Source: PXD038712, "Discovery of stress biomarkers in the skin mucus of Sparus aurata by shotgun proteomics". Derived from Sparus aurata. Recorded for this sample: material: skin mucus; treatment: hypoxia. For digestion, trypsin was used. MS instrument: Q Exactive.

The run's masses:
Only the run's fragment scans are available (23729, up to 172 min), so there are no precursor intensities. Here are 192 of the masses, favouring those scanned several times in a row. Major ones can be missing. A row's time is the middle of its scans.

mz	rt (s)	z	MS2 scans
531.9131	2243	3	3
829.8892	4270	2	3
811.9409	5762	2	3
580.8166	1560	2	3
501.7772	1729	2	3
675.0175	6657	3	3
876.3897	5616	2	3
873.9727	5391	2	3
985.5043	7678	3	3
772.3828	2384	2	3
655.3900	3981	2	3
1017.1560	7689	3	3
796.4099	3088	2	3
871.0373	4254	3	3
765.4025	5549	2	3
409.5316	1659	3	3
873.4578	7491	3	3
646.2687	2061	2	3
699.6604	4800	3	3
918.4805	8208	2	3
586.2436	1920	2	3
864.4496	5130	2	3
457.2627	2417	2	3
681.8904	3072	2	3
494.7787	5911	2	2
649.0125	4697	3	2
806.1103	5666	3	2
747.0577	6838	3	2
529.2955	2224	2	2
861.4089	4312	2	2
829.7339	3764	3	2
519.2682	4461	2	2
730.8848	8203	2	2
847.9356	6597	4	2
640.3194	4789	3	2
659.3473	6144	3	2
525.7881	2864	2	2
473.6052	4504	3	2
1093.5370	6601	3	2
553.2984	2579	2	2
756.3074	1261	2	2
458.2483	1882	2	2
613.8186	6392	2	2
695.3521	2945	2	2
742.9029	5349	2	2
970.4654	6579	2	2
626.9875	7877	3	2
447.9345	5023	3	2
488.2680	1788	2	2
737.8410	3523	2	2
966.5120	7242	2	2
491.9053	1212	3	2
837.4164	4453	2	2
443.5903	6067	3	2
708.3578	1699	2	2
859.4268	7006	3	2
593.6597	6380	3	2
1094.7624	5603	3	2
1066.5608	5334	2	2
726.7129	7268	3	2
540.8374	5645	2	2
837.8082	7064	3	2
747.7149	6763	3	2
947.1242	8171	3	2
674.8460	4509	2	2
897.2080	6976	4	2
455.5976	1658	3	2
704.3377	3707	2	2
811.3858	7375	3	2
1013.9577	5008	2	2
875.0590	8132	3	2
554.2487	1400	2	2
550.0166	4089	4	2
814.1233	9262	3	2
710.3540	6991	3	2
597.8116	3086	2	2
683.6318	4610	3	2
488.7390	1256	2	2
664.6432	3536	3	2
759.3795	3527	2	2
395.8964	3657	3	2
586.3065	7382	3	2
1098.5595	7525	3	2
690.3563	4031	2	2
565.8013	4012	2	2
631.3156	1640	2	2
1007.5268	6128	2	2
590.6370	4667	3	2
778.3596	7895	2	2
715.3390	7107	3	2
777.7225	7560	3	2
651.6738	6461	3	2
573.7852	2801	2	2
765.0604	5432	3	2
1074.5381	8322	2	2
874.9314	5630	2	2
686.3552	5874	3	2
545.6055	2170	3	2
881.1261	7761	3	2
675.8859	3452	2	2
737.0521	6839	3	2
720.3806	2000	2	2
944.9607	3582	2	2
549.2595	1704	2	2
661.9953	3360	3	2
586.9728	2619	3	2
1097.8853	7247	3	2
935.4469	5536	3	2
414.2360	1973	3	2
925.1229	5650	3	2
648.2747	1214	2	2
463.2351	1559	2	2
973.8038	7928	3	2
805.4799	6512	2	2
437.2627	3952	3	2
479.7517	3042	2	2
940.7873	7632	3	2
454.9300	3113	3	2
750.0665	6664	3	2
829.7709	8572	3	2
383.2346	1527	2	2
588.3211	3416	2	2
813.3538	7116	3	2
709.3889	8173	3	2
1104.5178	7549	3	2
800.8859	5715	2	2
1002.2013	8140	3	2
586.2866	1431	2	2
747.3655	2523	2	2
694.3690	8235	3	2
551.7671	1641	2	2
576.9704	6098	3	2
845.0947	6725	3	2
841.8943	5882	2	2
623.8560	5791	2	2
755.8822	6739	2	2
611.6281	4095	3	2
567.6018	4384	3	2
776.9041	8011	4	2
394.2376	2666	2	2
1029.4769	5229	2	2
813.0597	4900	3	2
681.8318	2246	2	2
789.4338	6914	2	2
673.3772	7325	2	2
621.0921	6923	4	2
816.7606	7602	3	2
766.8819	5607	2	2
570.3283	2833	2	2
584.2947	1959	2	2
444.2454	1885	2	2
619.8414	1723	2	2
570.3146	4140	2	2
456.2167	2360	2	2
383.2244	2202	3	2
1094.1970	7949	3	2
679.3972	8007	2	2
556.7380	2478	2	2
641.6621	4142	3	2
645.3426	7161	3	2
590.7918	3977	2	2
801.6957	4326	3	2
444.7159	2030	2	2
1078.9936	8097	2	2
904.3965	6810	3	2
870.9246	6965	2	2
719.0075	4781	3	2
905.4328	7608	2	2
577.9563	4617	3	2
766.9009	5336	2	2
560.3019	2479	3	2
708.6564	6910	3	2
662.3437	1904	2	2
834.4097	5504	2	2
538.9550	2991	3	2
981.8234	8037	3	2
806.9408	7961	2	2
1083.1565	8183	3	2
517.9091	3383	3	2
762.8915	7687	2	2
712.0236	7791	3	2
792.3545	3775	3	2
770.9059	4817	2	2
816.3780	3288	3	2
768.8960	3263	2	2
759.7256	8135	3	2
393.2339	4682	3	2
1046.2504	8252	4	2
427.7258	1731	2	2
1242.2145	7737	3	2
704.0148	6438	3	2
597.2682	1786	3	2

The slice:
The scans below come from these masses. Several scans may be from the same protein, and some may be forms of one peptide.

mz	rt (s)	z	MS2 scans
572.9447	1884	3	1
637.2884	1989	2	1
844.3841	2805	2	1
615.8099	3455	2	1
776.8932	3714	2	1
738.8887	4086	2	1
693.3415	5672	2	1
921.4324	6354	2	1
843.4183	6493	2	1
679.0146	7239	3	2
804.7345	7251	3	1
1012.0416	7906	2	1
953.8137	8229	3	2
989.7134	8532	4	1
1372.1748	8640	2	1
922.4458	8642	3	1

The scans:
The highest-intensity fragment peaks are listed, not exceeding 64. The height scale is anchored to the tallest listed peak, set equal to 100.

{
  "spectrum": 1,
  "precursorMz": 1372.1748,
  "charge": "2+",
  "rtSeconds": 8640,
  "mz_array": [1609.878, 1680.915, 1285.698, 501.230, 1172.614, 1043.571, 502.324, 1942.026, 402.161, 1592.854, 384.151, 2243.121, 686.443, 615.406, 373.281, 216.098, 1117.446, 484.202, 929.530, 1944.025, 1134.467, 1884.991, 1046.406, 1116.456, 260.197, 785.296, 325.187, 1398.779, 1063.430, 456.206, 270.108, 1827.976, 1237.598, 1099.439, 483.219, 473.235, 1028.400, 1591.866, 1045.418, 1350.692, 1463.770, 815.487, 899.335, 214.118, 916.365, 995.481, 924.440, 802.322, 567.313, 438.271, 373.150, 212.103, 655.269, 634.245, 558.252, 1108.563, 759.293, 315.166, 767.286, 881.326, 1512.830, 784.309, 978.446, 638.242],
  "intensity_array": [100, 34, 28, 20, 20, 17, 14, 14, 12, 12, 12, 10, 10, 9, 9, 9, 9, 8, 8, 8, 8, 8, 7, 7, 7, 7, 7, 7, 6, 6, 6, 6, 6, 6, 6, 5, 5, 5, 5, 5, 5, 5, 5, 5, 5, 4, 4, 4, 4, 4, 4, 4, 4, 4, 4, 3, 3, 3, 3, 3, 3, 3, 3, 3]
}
Match: DATNVGDEGGFAPNILENNEALELLK (near certain, 99%)
Marked peaks:
| m/z | ion |
|---|---|
| 260.197 | y2 |
| 373.281 | y3 |
| 502.324 | y4 |
| 615.406 | y5 |
| 686.443 | y6 |
| 815.487 | y7 |
| 929.530 | y8 |
| 1043.571 | y9 |
| 1172.614 | y10 |
| 1285.698 | y11 |
| 1398.779 | y12 |
| 1512.830 | y13 |
| 1609.878 | y14 |
| 1680.915 | y15 |
| 1827.976 | y16 |
| 1884.991 | y17 |
| 1942.026 | y18 |
| 2243.121 | y21 |
| 402.161 | b4 |
| 501.230 | b5 |
| 558.252 | b6 |
| 802.322 | b8 |
| 916.365 | b10 |
| 1063.430 | b11 |
| 1134.467 | b12 |
| 1591.866 | y14-H2O |
| 1592.854 | y14-NH3 |
| 270.108 | b3-H2O |
| 384.151 | b4-H2O |
| 483.219 | b5-H2O |
| 484.202 | b5-NH3 |
| 655.269 | b7-H2O |
| 784.309 | b8-H2O |
| 785.296 | b8-NH3 |
| 899.335 | b10-NH3 |
| 1045.418 | b11-H2O |
| 1046.406 | b11-NH3 |
| 1116.456 | b12-H2O |
| 1117.446 | b12-NH3 |
| 473.235 | a5 |
| 212.103 | internal PN |
| 214.118 | internal NV |
| 216.098 | internal TN |
| 315.166 | internal TNV |
| 325.187 | internal PNI |
| 438.271 | internal PNIL |
| 567.313 | internal PNILE |

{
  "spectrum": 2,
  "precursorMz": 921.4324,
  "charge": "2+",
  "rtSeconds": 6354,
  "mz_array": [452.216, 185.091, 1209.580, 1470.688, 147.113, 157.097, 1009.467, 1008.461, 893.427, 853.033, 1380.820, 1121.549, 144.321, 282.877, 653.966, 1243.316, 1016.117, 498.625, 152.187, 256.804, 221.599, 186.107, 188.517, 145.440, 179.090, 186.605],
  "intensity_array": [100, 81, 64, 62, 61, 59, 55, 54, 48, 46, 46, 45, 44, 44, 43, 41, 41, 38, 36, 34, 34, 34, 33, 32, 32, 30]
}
Match: SPSTGGFSLDDINVSSMK (very likely, 90%)
Marked peaks:
| m/z | ion |
|---|---|
| 147.113 | y1 |
| 452.216 | y4 |
| 893.427 | y8 |
| 1008.461 | y9 |
| 1121.549 | y10 |
| 185.091 | b2 |
| 157.097 | a2 |
| 1009.467 | y9 isotope |

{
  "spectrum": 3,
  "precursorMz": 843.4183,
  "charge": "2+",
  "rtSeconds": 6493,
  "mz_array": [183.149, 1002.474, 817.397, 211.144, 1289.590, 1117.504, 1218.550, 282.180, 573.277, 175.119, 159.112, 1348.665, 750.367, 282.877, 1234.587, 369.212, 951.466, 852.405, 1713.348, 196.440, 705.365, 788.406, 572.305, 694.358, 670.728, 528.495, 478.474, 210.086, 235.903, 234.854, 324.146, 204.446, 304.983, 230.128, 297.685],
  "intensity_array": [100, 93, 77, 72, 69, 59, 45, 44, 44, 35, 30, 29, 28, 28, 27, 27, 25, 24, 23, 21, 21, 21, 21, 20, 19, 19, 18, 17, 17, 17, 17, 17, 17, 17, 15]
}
Match: SVPIATN[+0.9840]GQPFPWDR (near certain, 99%)
Marked peaks:
| m/z | ion |
|---|---|
| 175.119 | y1 |
| 573.277 | y4 |
| 817.397 | y6 |
| 1002.474 | y8 |
| 1117.504 | y9 |
| 1218.550 | y10 |
| 1289.590 | y11 |
| 750.367 | y13^2 |
| 852.405 | b9-NH3 |
| 159.112 | a2 |
| 183.149 | internal PI-CO |
| 211.144 | internal PI |
| 282.180 | internal PIA |

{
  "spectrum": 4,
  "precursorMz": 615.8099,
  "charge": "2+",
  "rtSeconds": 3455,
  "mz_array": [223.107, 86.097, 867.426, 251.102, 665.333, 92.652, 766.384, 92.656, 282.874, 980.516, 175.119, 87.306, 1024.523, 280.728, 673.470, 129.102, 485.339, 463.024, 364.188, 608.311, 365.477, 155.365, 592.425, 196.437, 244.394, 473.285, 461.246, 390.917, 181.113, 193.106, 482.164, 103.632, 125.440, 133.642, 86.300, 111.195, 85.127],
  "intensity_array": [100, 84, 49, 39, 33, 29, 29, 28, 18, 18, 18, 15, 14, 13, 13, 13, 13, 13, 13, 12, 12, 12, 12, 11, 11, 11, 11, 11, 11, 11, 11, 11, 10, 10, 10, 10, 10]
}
Match: SYLTTGFQASR (near certain, 99%)
Marked peaks:
| m/z | ion |
|---|---|
| 175.119 | y1 |
| 461.246 | y4 |
| 608.311 | y5 |
| 665.333 | y6 |
| 766.384 | y7 |
| 867.426 | y8 |
| 980.516 | y9 |
| 251.102 | b2 |
| 364.188 | b3 |
| 223.107 | a2 |
| 86.097 | immonium L/I |

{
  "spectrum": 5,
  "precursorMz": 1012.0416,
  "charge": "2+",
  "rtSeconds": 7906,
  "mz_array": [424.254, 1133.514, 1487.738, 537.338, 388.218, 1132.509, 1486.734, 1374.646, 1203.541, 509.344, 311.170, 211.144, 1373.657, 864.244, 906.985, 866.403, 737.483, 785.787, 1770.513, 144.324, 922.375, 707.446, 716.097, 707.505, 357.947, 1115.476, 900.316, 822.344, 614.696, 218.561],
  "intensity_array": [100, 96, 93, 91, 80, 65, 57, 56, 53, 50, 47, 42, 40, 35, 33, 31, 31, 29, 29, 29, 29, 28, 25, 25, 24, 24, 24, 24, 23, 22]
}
Match: LPVNIIGLAPLC[+57.0215]ENMPSGK (near certain, 99%)
Marked peaks:
| m/z | ion |
|---|---|
| 388.218 | y4 |
| 922.375 | y8 |
| 1132.509 | y10 |
| 1203.541 | y11 |
| 1373.657 | y13 |
| 1486.734 | y14 |
| 211.144 | b2 |
| 424.254 | b4 |
| 537.338 | b5 |
| 707.446 | b7 |
| 1115.476 | y10-NH3 |
| 509.344 | a5 |
| 311.170 | internal PVN |
| 1487.738 | y14 isotope |

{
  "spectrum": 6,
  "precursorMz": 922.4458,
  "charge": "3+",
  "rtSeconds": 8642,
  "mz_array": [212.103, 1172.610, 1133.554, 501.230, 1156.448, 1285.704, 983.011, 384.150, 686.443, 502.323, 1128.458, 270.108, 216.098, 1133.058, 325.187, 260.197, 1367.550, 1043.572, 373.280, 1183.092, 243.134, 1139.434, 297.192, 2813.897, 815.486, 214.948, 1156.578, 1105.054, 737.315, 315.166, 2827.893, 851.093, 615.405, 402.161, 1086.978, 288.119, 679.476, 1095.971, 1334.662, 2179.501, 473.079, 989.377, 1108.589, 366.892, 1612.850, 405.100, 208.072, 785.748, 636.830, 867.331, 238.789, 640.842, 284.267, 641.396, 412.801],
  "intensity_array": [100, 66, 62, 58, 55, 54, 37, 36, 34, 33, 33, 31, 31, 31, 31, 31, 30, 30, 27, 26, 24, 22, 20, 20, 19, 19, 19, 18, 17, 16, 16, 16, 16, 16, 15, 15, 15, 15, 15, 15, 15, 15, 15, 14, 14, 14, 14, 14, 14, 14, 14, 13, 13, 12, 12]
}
Relative to scan 1, the neutral mass is about 21.98 Da heavier. Shared peaks include scan 1's y3, y4, y5, y6, y7, y9, y10 and y11. Moved by the same mass: scan 1's b12 to 1156.448.
Match: DATNVGDEGGFAPNILENNEALELLK plus a sodium ion in place of a proton (+21.982 Da), site not determined (very likely, 90%)
Marked peaks:
| m/z | ion |
|---|---|
| 260.197 | y2 |
| 373.280 | y3 |
| 502.323 | y4 |
| 615.405 | y5 |
| 686.443 | y6 |
| 815.486 | y7 |
| 1043.572 | y9 |
| 1172.610 | y10 |
| 1285.704 | y11 |
| 1133.058 | y21^2 |
| 288.119 | b3 |
| 402.161 | b4 |
| 501.230 | b5 |
| 1156.448 | b12 |
| 1367.550 | b14 |
| 270.108 | b3-H2O |
| 384.150 | b4-H2O |
| 1139.434 | b12-NH3 |
| 1128.458 | a12 |
| 212.103 | internal PN |
| 216.098 | internal TN |
| 243.134 | internal LE |
| 315.166 | internal TNV |
| 325.187 | internal PNI |
| 1133.554 | y21^2 isotope |

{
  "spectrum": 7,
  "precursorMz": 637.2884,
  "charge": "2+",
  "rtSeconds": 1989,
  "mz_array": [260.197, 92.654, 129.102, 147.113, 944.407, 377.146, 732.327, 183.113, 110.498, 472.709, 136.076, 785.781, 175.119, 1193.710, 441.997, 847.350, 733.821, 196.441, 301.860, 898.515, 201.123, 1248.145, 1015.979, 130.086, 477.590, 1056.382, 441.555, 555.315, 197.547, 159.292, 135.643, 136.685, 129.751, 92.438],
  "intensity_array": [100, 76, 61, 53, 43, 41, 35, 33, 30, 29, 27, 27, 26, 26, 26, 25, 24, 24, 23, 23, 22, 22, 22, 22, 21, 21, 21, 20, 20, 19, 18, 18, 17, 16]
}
Match: VTEPDGSSYYR (near certain, 99%)
Marked peaks:
| m/z | ion |
|---|---|
| 175.119 | y1 |
| 732.327 | y6 |
| 847.350 | y7 |
| 944.407 | y8 |
| 472.709 | y8^2 |
| 201.123 | b2 |
| 183.113 | b2-H2O |
| 136.076 | immonium Y |

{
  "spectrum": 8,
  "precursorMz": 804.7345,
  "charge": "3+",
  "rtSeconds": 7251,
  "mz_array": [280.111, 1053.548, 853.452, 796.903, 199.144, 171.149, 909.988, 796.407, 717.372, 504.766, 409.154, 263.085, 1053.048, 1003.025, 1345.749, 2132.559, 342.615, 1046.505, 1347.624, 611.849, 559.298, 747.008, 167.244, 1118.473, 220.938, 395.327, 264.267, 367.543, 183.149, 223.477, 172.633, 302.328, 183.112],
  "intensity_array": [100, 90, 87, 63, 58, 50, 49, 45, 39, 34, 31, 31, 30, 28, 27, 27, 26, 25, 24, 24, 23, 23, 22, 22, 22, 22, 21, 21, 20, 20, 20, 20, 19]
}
Match: C[+57.0215]FTDALLSAPLTDSSPYELRR (toss-up, 60%)
Marked peaks:
| m/z | ion |
|---|---|
| 717.372 | y12^2 |
| 796.407 | y14^2 |
| 1053.048 | y19^2 |
| 409.154 | b3 |
| 280.111 | a2 |
| 796.903 | y14^2 isotope |

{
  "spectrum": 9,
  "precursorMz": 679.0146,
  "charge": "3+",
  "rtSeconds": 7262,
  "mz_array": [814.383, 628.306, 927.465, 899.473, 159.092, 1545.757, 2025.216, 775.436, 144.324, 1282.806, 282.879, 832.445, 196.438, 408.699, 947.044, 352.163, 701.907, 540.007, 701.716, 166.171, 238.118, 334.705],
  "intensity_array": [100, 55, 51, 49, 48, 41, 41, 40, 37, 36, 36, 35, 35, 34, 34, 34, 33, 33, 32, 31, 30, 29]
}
Match: RVAGDEWLFEGPGTYIPK (very likely, 90%)
Marked peaks:
| m/z | ion |
|---|---|
| 775.436 | y7 |
| 832.445 | y8 |
| 628.306 | b6 |
| 814.383 | b7 |
| 927.465 | b8 |
| 899.473 | a8 |
| 159.092 | immonium W |

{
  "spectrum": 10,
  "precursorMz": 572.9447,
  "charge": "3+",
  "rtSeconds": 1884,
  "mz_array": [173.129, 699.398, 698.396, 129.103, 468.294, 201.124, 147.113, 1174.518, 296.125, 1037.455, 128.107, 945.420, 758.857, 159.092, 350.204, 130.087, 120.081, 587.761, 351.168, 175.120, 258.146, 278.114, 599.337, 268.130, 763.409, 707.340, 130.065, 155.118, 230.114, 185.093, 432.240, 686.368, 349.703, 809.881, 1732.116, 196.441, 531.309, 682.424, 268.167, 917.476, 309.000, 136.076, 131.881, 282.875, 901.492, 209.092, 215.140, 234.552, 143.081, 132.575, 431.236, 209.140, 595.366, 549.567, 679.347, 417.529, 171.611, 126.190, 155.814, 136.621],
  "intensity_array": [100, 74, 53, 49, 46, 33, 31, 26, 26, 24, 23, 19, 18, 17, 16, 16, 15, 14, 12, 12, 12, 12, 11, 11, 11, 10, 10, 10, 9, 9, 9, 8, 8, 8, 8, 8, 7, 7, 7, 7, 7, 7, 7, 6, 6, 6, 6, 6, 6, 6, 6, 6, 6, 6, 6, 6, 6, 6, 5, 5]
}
Match: VTTQLHGSADSASWEK (very likely, 90%)
Marked peaks:
| m/z | ion |
|---|---|
| 147.113 | y1 |
| 707.340 | y6 |
| 1037.455 | y10 |
| 1174.518 | y11 |
| 587.761 | y11^2 |
| 758.857 | y14^2 |
| 201.124 | b2 |
| 129.103 | y1-H2O |
| 130.087 | y1-NH3 |
| 258.146 | y2-H2O |
| 173.129 | a2 |
| 159.092 | immonium W |

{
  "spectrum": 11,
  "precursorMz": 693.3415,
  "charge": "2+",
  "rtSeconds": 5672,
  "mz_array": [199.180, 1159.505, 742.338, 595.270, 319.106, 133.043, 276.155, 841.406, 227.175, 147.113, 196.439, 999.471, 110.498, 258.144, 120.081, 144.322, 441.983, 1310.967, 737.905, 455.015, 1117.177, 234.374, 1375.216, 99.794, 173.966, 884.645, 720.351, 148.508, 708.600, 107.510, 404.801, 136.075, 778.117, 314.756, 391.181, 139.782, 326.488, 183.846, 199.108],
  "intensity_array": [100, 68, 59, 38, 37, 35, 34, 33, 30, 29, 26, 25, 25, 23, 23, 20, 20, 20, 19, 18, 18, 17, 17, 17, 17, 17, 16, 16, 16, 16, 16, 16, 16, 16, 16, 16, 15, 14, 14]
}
Match: IIC[+57.0215]SAVFGFDEK (near certain, 99%)
Marked peaks:
| m/z | ion |
|---|---|
| 147.113 | y1 |
| 276.155 | y2 |
| 391.181 | y3 |
| 595.270 | y5 |
| 742.338 | y6 |
| 841.406 | y7 |
| 999.471 | y9 |
| 1159.505 | y10 |
| 227.175 | b2 |
| 258.144 | y2-H2O |
| 199.180 | a2 |
| 319.106 | internal C[+57.0215]SA |
| 120.081 | immonium F |
| 133.043 | immonium C(cam) |

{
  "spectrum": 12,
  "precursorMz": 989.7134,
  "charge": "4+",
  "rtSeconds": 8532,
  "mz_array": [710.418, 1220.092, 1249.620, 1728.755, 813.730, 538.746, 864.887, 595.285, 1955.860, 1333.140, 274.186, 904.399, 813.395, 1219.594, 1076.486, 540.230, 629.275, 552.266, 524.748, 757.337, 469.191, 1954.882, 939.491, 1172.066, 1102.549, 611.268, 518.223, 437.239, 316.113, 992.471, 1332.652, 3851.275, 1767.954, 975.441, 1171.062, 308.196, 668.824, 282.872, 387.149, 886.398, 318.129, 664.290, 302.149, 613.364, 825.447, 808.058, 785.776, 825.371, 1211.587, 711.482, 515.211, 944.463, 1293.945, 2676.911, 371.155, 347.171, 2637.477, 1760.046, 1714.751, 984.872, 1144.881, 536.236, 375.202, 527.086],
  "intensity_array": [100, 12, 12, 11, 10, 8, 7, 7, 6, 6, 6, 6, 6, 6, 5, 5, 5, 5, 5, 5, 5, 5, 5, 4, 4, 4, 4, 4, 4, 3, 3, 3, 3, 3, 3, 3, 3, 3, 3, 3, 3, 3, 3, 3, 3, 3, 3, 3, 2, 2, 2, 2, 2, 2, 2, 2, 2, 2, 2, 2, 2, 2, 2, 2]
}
Match: EIEDAAQFATTDPEPPLEDLC[+57.0215]NHIFYNDPPLEVR (very likely, 90%)
Marked peaks:
| m/z | ion |
|---|---|
| 274.186 | y2 |
| 613.364 | y5 |
| 710.418 | y6 |
| 825.447 | y7 |
| 939.491 | y8 |
| 1102.549 | y9 |
| 1249.620 | y10 |
| 1171.062 | y19^2 |
| 1219.594 | y20^2 |
| 813.395 | y20^3 |
| 1332.652 | y22^2 |
| 629.275 | b6 |
| 757.337 | b7 |
| 904.399 | b8 |
| 975.441 | b9 |
| 1076.486 | b10 |
| 1954.882 | b18 |
| 992.471 | y16-H2O^2 |
| 469.191 | b4-H2O |
| 540.230 | b5-H2O |
| 611.268 | b6-H2O |
| 886.398 | b8-H2O |
| 308.196 | internal PPL |
| 316.113 | internal EDA |
| 318.129 | internal TTD |
| 347.171 | internal AQF |
| 387.149 | internal EDAA |
| 437.239 | internal EPPL |
| 552.266 | internal PPLED |
| 813.730 | y20^3 isotope |
| 1220.092 | y20^2 isotope |

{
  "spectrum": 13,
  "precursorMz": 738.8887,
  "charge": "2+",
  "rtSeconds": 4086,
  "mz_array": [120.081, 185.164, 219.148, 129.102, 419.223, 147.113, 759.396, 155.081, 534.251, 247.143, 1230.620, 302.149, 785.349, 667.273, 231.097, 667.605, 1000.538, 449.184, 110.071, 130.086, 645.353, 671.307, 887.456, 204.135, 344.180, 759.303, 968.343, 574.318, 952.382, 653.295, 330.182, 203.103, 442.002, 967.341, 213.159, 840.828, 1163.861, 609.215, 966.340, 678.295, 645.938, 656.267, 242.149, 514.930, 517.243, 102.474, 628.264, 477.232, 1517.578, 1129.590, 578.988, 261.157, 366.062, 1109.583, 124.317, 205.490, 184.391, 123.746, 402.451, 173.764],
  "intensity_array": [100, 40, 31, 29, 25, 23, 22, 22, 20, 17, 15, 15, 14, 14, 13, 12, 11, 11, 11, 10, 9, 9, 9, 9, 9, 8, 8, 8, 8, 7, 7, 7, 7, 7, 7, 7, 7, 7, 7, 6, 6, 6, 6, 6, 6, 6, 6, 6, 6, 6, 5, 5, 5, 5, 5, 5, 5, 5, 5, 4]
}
Match: FVTELQNANEALK (near certain, 99%)
Marked peaks:
| m/z | ion |
|---|---|
| 147.113 | y1 |
| 574.318 | y5 |
| 645.353 | y6 |
| 759.396 | y7 |
| 887.456 | y8 |
| 1000.538 | y9 |
| 1129.590 | y10 |
| 1230.620 | y11 |
| 247.143 | b2 |
| 477.232 | b4 |
| 129.102 | y1-H2O |
| 130.086 | y1-NH3 |
| 330.182 | b3-H2O |
| 219.148 | a2 |
| 344.180 | internal TEL |
| 120.081 | immonium F |

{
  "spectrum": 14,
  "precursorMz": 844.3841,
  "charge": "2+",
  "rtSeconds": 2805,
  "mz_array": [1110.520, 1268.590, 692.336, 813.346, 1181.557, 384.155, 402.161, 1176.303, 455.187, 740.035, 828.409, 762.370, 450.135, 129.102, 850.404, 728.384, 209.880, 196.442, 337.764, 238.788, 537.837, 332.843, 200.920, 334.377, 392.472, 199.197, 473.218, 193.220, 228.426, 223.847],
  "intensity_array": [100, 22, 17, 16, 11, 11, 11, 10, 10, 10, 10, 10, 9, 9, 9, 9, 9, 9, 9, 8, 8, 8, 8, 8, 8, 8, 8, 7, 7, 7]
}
Match: SSSSASAPYSAPESGFR (very likely, 90%)
Marked peaks:
| m/z | ion |
|---|---|
| 692.336 | y6 |
| 850.404 | y8 |
| 1110.520 | y10 |
| 1181.557 | y11 |
| 1268.590 | y12 |
| 402.161 | b5-H2O |

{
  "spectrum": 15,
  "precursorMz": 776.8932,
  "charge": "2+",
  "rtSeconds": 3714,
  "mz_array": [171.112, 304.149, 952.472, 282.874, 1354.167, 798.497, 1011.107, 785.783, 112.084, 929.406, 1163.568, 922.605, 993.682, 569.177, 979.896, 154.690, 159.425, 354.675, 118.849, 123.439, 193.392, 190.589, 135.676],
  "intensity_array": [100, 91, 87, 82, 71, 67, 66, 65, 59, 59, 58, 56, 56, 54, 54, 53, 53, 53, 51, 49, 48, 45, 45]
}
Match: unassigned

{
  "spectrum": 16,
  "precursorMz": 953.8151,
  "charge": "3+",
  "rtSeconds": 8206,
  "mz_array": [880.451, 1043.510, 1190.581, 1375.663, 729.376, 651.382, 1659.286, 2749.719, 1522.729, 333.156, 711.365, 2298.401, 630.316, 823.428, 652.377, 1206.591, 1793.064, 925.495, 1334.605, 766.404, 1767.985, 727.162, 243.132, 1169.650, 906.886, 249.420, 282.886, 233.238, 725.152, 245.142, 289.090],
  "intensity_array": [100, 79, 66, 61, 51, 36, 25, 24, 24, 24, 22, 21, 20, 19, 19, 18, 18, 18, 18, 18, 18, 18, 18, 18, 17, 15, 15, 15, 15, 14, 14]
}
Match: IEGSDKVPVDPSLFGQFYGGDSYIIR (very likely, 90%)
Marked peaks:
| m/z | ion |
|---|---|
| 651.382 | y5 |
| 766.404 | y6 |
| 823.428 | y7 |
| 880.451 | y8 |
| 1043.510 | y9 |
| 1190.581 | y10 |
| 1375.663 | y12 |
| 1522.729 | y13 |
| 243.132 | b2 |
| 630.316 | b6 |
| 729.376 | b7 |
| 925.495 | b9 |
| 711.365 | b7-H2O |
| 1206.591 | b12-H2O |
| 333.156 | internal FGQ |

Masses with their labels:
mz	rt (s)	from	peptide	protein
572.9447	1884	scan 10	VTTQLHGSADSASWEK	LAP3
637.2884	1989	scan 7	VTEPDGSSYYR	MEP1B
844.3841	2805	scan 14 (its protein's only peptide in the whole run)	SSSSASAPYSAPESGFR	ZNF687 (rests on one peptide)
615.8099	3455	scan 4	SYLTTGFQASR	DHPS
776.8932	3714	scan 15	no label	-
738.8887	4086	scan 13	FVTELQNANEALK	TPR
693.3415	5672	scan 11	IIC[+57.0215]SAVFGFDEK	MVP
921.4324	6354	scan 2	SPSTGGFSLDDINVSSMK	MEP1B
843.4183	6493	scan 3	SVPIATN[+0.9840]GQPFPWDR	ERAP1
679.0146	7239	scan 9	RVAGDEWLFEGPGTYIPK	MVP
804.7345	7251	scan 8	C[+57.0215]FTDALLSAPLTDSSPYELRR (uncertain)	N-acyl-aromatic-L-amino acid amidohydrolase (A0A671TVW0), if the peptide is right
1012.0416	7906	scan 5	LPVNIIGLAPLC[+57.0215]ENMPSGK	LAP3
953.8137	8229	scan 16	IEGSDKVPVDPSLFGQFYGGDSYIIR	GSN
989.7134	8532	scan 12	EIEDAAQFATTDPEPPLEDLC[+57.0215]NHIFYNDPPLEVR	pdha1a
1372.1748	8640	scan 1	DATNVGDEGGFAPNILENNEALELLK	ENO3
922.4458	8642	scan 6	DATNVGDEGGFAPNILENNEALELLK with a sodium ion in place of a proton (+21.982 Da) (unlocalised)	ENO3

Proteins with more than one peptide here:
- Scans 2 and 7: 2 peptides of Metalloendopeptidase (MEP1B, A0A671UT47). These scans cover residues 401-418 and 542-552 of its 683 residues.
- Scans 5 and 10: 2 peptides of Cytosol aminopeptidase (LAP3, A0A671YJU8). These scans cover residues 172-187 and 323-341 of its 518 residues.
- Scans 9 and 11: 2 peptides of Major vault protein (MVP, A0A671WGR6). These scans cover residues 150-167 and 629-640 of its 882 residues.